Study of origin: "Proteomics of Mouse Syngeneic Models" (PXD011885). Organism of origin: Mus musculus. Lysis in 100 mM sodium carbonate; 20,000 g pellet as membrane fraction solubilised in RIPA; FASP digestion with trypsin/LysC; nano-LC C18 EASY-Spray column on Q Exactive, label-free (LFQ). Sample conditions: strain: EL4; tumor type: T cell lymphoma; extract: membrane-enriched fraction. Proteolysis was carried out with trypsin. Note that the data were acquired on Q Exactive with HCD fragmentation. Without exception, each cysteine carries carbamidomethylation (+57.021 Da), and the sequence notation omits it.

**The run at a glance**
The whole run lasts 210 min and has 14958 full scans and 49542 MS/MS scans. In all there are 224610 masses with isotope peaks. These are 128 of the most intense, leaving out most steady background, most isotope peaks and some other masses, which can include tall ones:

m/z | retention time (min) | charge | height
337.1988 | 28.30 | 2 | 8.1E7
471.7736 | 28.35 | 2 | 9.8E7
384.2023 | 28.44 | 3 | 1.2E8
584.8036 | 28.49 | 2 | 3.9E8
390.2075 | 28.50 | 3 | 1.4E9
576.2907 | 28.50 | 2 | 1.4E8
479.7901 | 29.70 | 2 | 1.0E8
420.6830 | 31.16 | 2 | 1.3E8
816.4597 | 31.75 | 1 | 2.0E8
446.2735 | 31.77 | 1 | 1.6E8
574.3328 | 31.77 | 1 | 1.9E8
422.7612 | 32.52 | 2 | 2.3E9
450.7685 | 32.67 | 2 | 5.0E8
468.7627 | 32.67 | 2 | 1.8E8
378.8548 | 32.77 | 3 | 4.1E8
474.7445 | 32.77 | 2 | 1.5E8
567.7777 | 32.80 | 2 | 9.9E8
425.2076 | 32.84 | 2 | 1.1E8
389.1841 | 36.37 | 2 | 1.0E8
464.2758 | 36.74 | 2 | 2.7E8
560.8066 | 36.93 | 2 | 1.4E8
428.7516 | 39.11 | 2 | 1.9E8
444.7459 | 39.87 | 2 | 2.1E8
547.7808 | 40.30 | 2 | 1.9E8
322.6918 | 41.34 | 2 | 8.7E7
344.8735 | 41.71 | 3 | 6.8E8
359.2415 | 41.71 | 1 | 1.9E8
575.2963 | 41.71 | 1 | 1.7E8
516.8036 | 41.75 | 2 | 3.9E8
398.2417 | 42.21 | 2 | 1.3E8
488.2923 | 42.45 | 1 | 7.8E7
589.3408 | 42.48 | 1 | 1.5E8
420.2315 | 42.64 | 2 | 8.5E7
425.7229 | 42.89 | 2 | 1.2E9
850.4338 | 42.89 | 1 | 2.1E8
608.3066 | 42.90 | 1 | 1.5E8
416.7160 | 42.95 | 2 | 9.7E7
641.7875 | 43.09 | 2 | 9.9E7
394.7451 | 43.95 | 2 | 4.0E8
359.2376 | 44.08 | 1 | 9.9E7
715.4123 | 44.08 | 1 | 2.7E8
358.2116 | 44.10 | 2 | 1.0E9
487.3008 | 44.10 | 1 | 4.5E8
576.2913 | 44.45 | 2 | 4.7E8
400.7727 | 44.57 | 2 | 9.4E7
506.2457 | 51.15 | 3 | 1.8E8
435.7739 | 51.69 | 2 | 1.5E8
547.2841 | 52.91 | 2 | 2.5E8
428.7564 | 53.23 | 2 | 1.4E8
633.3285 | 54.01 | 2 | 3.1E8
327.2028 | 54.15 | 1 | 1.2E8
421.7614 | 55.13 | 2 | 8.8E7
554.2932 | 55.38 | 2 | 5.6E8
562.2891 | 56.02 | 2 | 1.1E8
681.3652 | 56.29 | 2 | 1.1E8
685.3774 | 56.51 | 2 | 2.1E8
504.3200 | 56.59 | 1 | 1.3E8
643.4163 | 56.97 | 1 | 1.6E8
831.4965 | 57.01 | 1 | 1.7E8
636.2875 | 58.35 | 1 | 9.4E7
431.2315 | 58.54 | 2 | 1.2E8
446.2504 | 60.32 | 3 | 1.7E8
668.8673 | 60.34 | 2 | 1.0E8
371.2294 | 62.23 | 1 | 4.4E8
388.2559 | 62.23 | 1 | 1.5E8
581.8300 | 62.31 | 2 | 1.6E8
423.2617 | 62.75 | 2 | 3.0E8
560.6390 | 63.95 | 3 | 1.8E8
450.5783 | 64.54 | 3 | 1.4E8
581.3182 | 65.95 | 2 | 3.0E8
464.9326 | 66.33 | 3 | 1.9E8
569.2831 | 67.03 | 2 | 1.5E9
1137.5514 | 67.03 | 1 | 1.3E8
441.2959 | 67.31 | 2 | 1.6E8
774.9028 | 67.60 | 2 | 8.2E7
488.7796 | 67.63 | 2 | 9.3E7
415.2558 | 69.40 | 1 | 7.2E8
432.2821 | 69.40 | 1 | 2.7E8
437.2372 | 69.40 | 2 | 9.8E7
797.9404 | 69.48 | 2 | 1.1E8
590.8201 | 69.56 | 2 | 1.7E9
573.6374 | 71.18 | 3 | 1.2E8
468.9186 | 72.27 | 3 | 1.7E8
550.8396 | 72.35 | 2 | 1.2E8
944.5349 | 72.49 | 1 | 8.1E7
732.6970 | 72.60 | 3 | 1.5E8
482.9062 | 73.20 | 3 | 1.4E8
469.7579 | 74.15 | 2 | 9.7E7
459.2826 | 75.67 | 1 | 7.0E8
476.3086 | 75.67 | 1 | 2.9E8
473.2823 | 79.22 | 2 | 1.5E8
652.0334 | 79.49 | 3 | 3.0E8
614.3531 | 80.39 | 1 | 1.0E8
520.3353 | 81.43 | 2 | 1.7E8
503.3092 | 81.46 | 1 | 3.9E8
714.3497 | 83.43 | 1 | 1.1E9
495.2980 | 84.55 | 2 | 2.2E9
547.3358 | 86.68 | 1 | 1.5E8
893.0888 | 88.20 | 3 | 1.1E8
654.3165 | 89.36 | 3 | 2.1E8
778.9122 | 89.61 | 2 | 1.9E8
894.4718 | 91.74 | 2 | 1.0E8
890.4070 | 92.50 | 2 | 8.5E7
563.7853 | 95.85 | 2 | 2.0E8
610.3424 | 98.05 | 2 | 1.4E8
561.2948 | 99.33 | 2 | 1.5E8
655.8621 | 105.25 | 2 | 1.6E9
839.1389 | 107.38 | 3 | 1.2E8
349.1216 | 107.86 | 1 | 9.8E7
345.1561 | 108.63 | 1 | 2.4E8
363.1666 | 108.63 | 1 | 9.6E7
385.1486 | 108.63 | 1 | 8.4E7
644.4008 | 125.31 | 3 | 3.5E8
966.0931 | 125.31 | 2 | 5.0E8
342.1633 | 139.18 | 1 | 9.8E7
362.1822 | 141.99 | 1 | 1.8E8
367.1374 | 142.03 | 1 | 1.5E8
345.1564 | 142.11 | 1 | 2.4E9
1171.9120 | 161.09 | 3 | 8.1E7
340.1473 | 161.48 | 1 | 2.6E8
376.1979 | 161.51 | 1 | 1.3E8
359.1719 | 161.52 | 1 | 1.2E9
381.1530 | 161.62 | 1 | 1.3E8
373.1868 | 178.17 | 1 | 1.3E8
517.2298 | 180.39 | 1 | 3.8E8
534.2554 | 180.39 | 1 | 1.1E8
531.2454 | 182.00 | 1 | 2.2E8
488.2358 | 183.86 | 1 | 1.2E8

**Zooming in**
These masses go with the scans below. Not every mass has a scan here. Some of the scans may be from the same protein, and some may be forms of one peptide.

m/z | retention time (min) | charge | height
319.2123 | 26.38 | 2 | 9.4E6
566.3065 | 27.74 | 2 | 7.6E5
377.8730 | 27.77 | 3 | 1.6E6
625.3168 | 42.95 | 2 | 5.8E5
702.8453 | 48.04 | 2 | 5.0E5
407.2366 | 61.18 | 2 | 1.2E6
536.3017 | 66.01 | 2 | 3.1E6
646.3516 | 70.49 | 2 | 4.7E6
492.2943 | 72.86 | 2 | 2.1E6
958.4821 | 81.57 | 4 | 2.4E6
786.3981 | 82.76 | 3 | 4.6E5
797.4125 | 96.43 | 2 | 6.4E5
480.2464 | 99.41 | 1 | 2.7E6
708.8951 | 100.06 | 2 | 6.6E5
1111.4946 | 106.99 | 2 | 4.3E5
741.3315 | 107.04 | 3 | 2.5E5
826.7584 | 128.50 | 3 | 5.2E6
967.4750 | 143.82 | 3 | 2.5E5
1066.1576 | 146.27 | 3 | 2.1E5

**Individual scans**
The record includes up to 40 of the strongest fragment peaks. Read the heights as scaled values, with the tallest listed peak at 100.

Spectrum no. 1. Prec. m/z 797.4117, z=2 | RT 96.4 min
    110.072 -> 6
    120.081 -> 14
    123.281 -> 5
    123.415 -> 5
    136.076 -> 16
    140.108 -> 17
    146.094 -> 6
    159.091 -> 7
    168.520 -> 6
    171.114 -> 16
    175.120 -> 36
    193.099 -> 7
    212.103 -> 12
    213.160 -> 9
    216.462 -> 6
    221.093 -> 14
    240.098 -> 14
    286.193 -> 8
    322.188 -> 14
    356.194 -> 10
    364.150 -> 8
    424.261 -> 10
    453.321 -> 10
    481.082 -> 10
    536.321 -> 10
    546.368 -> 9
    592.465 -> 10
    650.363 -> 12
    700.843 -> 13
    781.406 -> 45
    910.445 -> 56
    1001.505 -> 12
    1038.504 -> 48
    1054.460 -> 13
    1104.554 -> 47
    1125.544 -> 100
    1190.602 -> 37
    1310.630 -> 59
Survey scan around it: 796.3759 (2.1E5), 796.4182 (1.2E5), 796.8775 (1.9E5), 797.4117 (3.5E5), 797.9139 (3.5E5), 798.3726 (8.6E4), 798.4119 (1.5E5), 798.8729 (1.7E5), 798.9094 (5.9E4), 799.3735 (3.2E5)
Peaks accounted for: 120.081: imm F, 171.114: b(2), 175.120: y(1), 322.188: y(2), 356.194: int(GIGQ), 536.321: y(4), 650.363: y(5), 781.406: y(6), 910.445: y(7), 1038.504: y(8), 1125.544: y(9), 1310.630: y(11)
Candidates: {"LGIGQSQEMNTLFR": "99%"}

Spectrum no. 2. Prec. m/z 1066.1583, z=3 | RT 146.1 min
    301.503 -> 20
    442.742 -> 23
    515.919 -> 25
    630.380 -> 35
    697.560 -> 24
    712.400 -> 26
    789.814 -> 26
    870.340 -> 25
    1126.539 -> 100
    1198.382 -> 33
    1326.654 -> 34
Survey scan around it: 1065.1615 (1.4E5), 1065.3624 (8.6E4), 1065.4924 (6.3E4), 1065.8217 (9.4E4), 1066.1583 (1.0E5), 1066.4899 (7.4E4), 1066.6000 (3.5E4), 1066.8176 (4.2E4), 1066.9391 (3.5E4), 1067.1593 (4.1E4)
Peaks accounted for: 630.380: y(5), 1126.539: y(9)
Candidates: {"YMNNITYYFDNVSSNEIYSMDQELLK isolated at M+2": "55%"}

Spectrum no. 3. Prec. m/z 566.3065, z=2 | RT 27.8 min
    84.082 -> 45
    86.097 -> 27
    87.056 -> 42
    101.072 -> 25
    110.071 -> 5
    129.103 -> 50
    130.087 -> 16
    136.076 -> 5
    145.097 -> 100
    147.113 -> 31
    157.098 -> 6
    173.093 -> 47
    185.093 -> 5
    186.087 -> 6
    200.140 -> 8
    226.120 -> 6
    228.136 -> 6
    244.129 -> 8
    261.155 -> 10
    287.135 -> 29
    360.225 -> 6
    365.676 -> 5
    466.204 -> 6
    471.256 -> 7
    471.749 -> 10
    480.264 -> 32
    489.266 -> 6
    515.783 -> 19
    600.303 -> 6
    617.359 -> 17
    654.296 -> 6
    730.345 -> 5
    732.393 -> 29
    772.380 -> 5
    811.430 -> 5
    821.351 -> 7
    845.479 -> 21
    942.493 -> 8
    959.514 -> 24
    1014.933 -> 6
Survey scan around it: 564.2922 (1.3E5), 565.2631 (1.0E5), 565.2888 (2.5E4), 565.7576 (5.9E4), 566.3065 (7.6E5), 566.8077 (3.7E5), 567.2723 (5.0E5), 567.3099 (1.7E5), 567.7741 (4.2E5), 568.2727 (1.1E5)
Peaks accounted for: 84.082: imm K-NH3, 86.097: imm L/I, 87.056: imm N, 129.103: y(1)-H2O, 130.087: y(1)-NH3, 145.097: a(2), 147.113: y(1), 173.093: b(2), 186.087: int(AN), 200.140: int(NL-CO), 228.136: int(NL), 244.129: y(2)-NH3, 261.155: y(2), 287.135: b(3), 360.225: y(3), 471.256: y(4)-H2O, 471.749: y(8)-NH3²⁺, 480.264: y(8)²⁺, 489.266: y(4), 515.783: y(9)²⁺, 617.359: y(5), 732.393: y(6), 772.380: b(7), 845.479: y(7), 942.493: y(8)-NH3, 959.514: y(8)
Candidates: {"TANLDKEVNK": "99%"}

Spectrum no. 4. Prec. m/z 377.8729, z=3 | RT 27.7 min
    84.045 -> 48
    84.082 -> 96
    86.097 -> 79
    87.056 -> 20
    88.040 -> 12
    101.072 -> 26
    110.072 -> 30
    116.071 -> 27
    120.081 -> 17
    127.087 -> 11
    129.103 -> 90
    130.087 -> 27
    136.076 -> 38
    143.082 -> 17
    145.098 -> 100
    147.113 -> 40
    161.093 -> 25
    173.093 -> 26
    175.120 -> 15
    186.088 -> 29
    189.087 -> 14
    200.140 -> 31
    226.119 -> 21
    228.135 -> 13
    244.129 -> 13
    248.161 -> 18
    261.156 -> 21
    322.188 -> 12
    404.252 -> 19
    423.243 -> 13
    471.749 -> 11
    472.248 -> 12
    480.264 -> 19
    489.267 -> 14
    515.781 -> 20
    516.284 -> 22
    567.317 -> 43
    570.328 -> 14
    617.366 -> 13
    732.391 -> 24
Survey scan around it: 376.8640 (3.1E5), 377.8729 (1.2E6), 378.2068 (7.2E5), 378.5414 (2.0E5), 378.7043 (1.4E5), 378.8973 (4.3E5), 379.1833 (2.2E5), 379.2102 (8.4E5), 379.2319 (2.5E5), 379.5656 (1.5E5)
The same neutral mass as scan 3, in a different charge state and at about the same time. Shared peaks include that scan's b(2), y(1), y(2), y(4), y(5), y(6), y(8)²⁺ and y(9)²⁺.
Peaks accounted for: 84.045: imm E-H2O, 84.082: imm K-NH3, 86.097: imm L/I, 87.056: imm N, 88.040: imm D, 129.103: y(1)-H2O, 130.087: y(1)-NH3, 145.098: a(2), 147.113: y(1), 173.093: b(2), 244.129: y(2)-NH3, 261.156: y(2), 423.243: y(7)²⁺, 471.749: y(8)-NH3²⁺, 472.248: y(8)-NH3²⁺ isotope, 480.264: y(8)²⁺, 489.267: y(4), 515.781: y(9)²⁺, 516.284: y(9)²⁺ isotope, 617.366: y(5), 732.391: y(6)
Candidates: {"TANLDKEVNK": "99%"}

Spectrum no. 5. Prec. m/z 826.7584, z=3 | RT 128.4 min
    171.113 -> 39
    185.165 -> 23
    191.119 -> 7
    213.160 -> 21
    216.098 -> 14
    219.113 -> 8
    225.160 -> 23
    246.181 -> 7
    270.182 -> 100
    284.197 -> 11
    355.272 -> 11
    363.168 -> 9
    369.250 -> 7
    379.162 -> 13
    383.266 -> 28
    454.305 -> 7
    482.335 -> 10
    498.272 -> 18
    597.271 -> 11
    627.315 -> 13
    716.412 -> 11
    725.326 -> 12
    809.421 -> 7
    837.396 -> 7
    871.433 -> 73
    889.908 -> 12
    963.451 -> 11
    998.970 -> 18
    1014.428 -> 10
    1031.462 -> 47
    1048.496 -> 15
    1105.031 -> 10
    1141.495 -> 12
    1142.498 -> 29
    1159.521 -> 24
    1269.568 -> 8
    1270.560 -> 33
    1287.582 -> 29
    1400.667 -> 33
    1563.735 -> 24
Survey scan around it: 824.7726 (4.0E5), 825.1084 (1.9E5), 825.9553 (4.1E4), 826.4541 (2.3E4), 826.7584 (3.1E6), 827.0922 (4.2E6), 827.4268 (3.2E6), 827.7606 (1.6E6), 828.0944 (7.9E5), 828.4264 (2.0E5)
Peaks accounted for: 171.113: b(2), 185.165: int(LV-CO), 191.119: int(AF-CO), 213.160: int(LV), 216.098: int(SQ), 219.113: int(AF), 246.181: y(2), 270.182: b(3), 284.197: int(LVA), 355.272: a(4), 363.168: int(FSQ), 379.162: int(SQY), 383.266: b(4), 482.335: b(5), 627.315: y(5), 725.326: int(PFDEHV), 837.396: y(13)-H2O²⁺, 871.433: y(7), 889.908: y(14)²⁺, 963.451: y(15)²⁺, 998.970: y(16)²⁺, 1014.428: y(8)-NH3, 1031.462: y(8), 1048.496: y(17)²⁺, 1105.031: y(18)²⁺, 1142.498: y(9)-NH3, 1159.521: y(9), 1269.568: y(10)-H2O, 1270.560: y(10)-NH3, 1287.582: y(10), 1400.667: y(11), 1563.735: y(12)
Candidates: {"GLVLVAFSQYLQQCPFDEHVK": "75%"}

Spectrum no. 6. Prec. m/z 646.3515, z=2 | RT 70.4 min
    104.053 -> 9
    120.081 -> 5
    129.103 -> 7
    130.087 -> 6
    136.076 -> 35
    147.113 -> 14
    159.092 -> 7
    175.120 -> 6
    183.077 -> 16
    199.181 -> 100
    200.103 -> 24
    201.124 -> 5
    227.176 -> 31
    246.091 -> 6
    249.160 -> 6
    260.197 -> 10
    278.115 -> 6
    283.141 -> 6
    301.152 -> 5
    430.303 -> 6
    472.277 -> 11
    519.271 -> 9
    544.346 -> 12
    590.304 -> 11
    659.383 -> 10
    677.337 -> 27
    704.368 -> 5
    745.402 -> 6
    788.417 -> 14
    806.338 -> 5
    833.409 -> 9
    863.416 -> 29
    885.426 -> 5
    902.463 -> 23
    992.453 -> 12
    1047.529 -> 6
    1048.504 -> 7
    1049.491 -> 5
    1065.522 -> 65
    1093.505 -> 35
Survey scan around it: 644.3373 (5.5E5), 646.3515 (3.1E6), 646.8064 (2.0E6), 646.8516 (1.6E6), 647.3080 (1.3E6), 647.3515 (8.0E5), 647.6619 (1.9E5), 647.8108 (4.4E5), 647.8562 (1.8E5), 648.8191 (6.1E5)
Peaks accounted for: no ion series assigned
Candidates: unknown
Some peaks fit a peptide that may have been co-isolated: AQTEWSAGTWR [z=2] - 175.120: y(1), 200.103: b(2), 301.152: b(3), 519.271: y(4), 590.304: y(5), 677.337: y(6), 863.416: y(7), 992.453: y(8), 1093.505: y(9)

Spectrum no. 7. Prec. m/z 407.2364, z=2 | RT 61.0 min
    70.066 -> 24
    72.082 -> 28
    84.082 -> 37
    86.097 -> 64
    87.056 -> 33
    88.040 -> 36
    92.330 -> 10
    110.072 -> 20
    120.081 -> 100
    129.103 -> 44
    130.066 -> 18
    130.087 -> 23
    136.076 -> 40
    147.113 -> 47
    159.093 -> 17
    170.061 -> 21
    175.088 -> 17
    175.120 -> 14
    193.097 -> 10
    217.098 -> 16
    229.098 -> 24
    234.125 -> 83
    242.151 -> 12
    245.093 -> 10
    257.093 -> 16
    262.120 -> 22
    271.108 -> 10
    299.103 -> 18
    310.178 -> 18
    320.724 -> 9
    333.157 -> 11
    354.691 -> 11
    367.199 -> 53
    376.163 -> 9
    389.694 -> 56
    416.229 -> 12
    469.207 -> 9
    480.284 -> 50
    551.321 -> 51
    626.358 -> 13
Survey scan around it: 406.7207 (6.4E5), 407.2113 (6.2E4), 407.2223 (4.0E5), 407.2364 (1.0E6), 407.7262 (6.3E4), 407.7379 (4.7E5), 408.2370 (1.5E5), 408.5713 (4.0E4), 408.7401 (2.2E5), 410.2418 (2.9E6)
Peaks accounted for: no ion series assigned
Candidates: no peptide assigned

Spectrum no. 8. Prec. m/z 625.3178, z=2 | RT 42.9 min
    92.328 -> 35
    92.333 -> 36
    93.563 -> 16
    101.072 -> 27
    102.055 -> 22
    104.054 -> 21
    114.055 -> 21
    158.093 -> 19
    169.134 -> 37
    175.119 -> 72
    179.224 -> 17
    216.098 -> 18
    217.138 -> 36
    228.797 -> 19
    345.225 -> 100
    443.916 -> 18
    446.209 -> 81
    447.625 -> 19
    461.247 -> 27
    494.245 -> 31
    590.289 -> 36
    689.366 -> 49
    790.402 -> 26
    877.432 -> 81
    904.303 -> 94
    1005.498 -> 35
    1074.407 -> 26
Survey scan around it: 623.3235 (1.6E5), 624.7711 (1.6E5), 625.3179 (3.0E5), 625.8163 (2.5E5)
Peaks accounted for: 101.072: imm Q, 102.055: imm E, 104.054: imm M, 158.093: y(1)-NH3, 175.119: y(1), 216.098: int(QS), 217.138: a(2), 461.247: y(4), 494.245: y(9)-H2O²⁺, 590.289: y(5), 689.366: y(6), 790.402: y(7), 877.432: y(8), 1005.498: y(9)
Candidates: {"LMQSTVESAQR": "99%"}

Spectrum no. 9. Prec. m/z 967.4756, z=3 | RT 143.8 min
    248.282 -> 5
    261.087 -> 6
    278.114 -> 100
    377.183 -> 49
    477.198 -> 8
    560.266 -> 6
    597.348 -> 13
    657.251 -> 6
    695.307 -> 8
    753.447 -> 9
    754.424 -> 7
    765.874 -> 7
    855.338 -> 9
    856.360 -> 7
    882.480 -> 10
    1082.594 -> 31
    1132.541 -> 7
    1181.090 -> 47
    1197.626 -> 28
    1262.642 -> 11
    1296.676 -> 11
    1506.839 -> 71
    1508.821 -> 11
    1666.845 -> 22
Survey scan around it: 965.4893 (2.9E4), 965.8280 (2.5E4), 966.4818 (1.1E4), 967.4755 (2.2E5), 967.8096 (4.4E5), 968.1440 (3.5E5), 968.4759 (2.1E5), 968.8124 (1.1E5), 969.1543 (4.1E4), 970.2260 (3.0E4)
Peaks accounted for: 261.087: b(2)-NH3, 278.114: b(2), 377.183: b(3), 477.198: int(PTYD), 597.348: y(5), 695.307: int(PTYDFA), 753.447: y(7), 882.480: y(8), 1082.594: y(10), 1132.541: y(20)²⁺, 1181.090: y(21)²⁺, 1197.626: y(11), 1296.676: y(12), 1506.839: y(14), 1666.845: y(15)
Candidates: {"YNVYPTYDFACPIVDSIEGVTHALR": "99%"}

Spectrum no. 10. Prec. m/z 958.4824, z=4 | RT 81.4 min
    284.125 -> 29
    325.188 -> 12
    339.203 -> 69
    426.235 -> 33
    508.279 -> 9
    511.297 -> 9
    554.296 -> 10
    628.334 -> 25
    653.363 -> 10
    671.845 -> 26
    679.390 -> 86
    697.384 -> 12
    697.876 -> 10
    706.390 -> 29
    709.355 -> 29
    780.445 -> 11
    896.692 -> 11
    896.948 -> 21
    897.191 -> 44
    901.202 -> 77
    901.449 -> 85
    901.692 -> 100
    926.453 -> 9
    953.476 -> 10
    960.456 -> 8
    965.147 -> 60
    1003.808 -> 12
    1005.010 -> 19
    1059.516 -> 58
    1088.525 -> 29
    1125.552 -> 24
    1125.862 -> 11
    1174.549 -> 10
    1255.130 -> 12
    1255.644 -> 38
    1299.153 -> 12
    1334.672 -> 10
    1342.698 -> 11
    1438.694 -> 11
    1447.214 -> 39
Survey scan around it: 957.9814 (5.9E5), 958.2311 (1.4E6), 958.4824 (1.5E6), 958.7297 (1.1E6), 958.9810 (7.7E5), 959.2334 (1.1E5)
Peaks accounted for: 284.125: int(PAD), 325.188: b(4), 339.203: int(PIQ), 426.235: int(PIQS), 511.297: y(5), 628.334: y(13)²⁺, 653.363: b(7), 671.845: y(14)²⁺, 679.390: y(7), 780.445: y(8), 901.202: y(36)⁴⁺, 901.449: y(36)⁴⁺ isotope, 953.476: parent-H2O⁴⁺, 965.147: y(29)³⁺, 1059.516: y(32)³⁺, 1088.525: y(33)³⁺, 1125.552: y(22)²⁺, 1255.130: y(25)²⁺, 1255.644: y(13), 1342.698: y(14), 1438.694: y(29)-NH3²⁺, 1447.214: y(29)²⁺
Candidates: {"GAVPIQSPADPEASGTTELSHEQALSPGSPHTPAPPAAR isolated at M+2": "90%"}

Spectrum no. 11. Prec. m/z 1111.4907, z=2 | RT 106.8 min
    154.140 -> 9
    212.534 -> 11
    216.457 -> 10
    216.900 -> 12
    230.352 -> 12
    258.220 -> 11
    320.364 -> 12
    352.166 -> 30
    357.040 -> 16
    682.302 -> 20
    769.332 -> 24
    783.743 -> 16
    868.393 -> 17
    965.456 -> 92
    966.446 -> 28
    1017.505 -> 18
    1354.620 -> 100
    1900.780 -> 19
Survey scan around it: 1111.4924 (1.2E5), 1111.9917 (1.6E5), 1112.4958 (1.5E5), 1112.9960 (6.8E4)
Peaks accounted for: 352.166: b(3), 682.302: y(5), 769.332: y(6), 868.393: y(7), 965.456: y(8), 1354.620: y(11)
Candidates: {"GFFICDQPYEPVSPYSCR": "90%"}

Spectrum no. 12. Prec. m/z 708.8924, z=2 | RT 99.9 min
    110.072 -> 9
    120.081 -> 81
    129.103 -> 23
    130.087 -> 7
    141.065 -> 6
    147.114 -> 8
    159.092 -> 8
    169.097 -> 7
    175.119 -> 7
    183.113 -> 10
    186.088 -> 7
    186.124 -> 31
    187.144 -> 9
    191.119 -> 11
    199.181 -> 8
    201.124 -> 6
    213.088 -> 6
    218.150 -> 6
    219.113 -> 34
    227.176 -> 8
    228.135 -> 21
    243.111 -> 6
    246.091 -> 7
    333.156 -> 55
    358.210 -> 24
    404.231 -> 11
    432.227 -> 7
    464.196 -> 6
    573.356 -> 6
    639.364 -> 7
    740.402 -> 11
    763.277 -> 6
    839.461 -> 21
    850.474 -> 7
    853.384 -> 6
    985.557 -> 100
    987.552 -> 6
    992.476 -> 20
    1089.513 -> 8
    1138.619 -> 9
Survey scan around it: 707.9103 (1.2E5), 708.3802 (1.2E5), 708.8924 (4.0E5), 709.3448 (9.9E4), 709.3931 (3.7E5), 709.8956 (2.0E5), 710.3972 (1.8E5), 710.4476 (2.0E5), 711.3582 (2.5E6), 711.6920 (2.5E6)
Peaks accounted for: 120.081: imm F, 129.103: y(1)-H2O, 130.087: y(1)-NH3, 147.114: y(1), 186.088: int(AN), 191.119: a(2), 199.181: int(IL-CO), 201.124: y(2)-NH3, 213.088: int(PD), 218.150: y(2), 219.113: b(2), 227.176: int(IL), 333.156: b(3), 404.231: a(4), 432.227: b(4), 573.356: y(5), 985.557: y(9)
Candidates: {"FANVPDSILLEAK": "99%"}

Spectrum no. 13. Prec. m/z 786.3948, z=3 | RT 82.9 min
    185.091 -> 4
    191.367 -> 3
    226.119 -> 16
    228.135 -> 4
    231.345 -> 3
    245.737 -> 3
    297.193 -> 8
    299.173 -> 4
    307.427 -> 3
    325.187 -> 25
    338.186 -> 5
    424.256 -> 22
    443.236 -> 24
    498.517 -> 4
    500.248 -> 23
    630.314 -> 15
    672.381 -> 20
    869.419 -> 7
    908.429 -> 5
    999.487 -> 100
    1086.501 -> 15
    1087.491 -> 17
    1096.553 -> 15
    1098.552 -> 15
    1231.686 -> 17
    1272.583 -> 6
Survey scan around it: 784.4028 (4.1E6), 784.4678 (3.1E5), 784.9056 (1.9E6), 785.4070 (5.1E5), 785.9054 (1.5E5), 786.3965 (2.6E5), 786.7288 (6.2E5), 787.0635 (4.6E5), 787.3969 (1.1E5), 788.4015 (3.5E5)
Peaks accounted for: 226.119: b(3), 228.135: int(IN), 297.193: a(4), 325.187: b(4), 424.256: b(5), 443.236: y(4), 500.248: y(9)²⁺, 672.381: y(6), 869.419: b(9), 999.487: y(9), 1096.553: b(11), 1098.552: y(10)
Candidates: {"PGAVVIDCGINYVPDDTKPNGR": "90%"}

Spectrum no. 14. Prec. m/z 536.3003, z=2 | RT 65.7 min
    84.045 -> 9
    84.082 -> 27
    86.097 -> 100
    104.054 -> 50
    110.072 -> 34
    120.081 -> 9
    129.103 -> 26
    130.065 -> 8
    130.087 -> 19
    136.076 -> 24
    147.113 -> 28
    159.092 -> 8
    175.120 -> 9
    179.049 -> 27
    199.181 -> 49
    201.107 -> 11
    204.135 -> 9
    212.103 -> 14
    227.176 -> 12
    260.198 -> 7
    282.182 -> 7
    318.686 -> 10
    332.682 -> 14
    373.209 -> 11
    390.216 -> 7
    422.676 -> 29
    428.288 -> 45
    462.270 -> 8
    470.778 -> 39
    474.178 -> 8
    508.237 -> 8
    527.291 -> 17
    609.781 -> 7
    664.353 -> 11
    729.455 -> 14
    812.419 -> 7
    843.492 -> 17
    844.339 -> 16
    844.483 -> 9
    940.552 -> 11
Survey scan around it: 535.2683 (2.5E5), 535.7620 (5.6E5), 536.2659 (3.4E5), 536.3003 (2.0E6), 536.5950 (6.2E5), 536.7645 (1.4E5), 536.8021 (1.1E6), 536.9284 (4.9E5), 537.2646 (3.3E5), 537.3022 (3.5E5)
Peaks accounted for: 84.082: imm K-NH3, 86.097: imm L/I, 104.054: imm M, 129.103: y(1)-H2O, 130.087: y(1)-NH3, 147.113: y(1), 201.107: a(2), 212.103: int(PN), 260.198: y(2), 282.182: int(IPA), 428.288: y(4), 462.270: y(9)-NH3²⁺, 470.778: y(9)²⁺, 527.291: parent-H2O²⁺, 729.455: y(7), 843.492: y(8), 940.552: y(9)
Candidates: {"MPNSTIPALK": "99%"}

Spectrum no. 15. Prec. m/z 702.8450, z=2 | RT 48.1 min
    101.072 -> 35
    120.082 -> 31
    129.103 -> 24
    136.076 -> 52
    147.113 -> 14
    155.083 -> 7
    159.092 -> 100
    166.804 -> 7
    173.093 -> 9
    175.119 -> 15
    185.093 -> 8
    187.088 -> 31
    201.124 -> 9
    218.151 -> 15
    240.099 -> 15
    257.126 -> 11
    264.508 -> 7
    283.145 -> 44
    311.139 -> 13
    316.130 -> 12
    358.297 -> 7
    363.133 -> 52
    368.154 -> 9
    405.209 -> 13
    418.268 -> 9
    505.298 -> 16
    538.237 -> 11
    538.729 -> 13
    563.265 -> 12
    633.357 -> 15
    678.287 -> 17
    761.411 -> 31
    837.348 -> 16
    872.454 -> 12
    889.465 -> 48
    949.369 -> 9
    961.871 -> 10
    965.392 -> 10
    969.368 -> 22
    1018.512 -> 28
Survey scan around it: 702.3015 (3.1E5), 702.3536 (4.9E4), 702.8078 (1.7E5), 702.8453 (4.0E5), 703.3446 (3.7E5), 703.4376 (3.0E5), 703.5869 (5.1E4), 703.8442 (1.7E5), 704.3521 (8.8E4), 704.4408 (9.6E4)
Peaks accounted for: 101.072: imm Q, 129.103: y(1)-H2O, 147.113: y(1), 159.092: imm W, 173.093: a(2), 201.124: y(2)-NH3, 218.151: y(2), 418.268: y(4), 505.298: y(5), 633.357: y(6), 761.411: y(7), 872.454: y(8)-NH3, 889.465: y(8), 1018.512: y(9)
Candidates: {"EAWEQQQSTVAK": "99%"}

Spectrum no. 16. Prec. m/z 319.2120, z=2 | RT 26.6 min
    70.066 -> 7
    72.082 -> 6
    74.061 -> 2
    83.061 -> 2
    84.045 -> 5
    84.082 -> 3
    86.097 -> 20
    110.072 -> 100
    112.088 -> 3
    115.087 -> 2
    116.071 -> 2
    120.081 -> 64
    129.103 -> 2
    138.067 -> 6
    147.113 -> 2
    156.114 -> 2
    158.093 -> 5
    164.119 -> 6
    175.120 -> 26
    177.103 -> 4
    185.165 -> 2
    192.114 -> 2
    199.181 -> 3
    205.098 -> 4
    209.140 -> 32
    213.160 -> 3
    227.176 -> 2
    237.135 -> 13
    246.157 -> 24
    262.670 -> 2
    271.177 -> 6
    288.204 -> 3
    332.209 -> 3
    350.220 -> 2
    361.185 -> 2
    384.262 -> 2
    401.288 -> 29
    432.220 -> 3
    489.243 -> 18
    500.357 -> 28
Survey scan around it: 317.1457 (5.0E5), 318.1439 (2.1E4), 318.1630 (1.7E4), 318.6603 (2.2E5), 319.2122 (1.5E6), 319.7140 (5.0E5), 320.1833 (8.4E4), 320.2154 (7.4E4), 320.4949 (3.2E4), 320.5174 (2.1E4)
Peaks accounted for: no ion series assigned
Candidates: unidentified

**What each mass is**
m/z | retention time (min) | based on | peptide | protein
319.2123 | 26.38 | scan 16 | unassigned | -
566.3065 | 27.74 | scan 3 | TANLDKEVNK | Mthfd1
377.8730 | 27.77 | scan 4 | TANLDKEVNK | Mthfd1
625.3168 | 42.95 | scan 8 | LMQSTVESAQR | Mthfd1
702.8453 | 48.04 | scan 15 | EAWEQQQSTVAK | Nop9
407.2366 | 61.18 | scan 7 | unassigned | -
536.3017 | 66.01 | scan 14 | MPNSTIPALK | Lpcat3
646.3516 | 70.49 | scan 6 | unassigned | -
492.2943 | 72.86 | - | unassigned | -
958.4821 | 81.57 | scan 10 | GAVPIQSPADPEASGTTELSHEQALSPGSPHTPAPPAAR isolated at M+2 | Lactb
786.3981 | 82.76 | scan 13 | PGAVVIDCGINYVPDDTKPNGR | Mthfd1
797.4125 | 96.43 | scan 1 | LGIGQSQEMNTLFR | Larp1
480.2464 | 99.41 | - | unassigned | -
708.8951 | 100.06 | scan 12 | FANVPDSILLEAK | Pogz
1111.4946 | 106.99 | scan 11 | GFFICDQPYEPVSPYSCR | Eprs1
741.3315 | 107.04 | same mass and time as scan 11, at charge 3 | GFFICDQPYEPVSPYSCR | Eprs1
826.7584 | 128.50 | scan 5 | GLVLVAFSQYLQQCPFDEHVK (uncertain) | -
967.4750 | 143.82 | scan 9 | YNVYPTYDFACPIVDSIEGVTHALR | Eprs1
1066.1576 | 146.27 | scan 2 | YMNNITYYFDNVSSNEIYSMDQELLK isolated at M+2 (uncertain) | Larp1, if the peptide is right

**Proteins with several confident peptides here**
- Scans 3, 4, 8 and 13: 3 peptides of C-1-tetrahydrofolate synthase, cytoplasmic (Mthfd1, Q922D8). These scans cover residues 199-208, 229-250 and 283-293 of its 935 residues.
- Scans 9 and 11: 2 peptides of Bifunctional glutamate/proline--tRNA ligase (Eprs1, Q8CGC7). These scans cover residues 371-395 and 676-693 of its 1512 residues.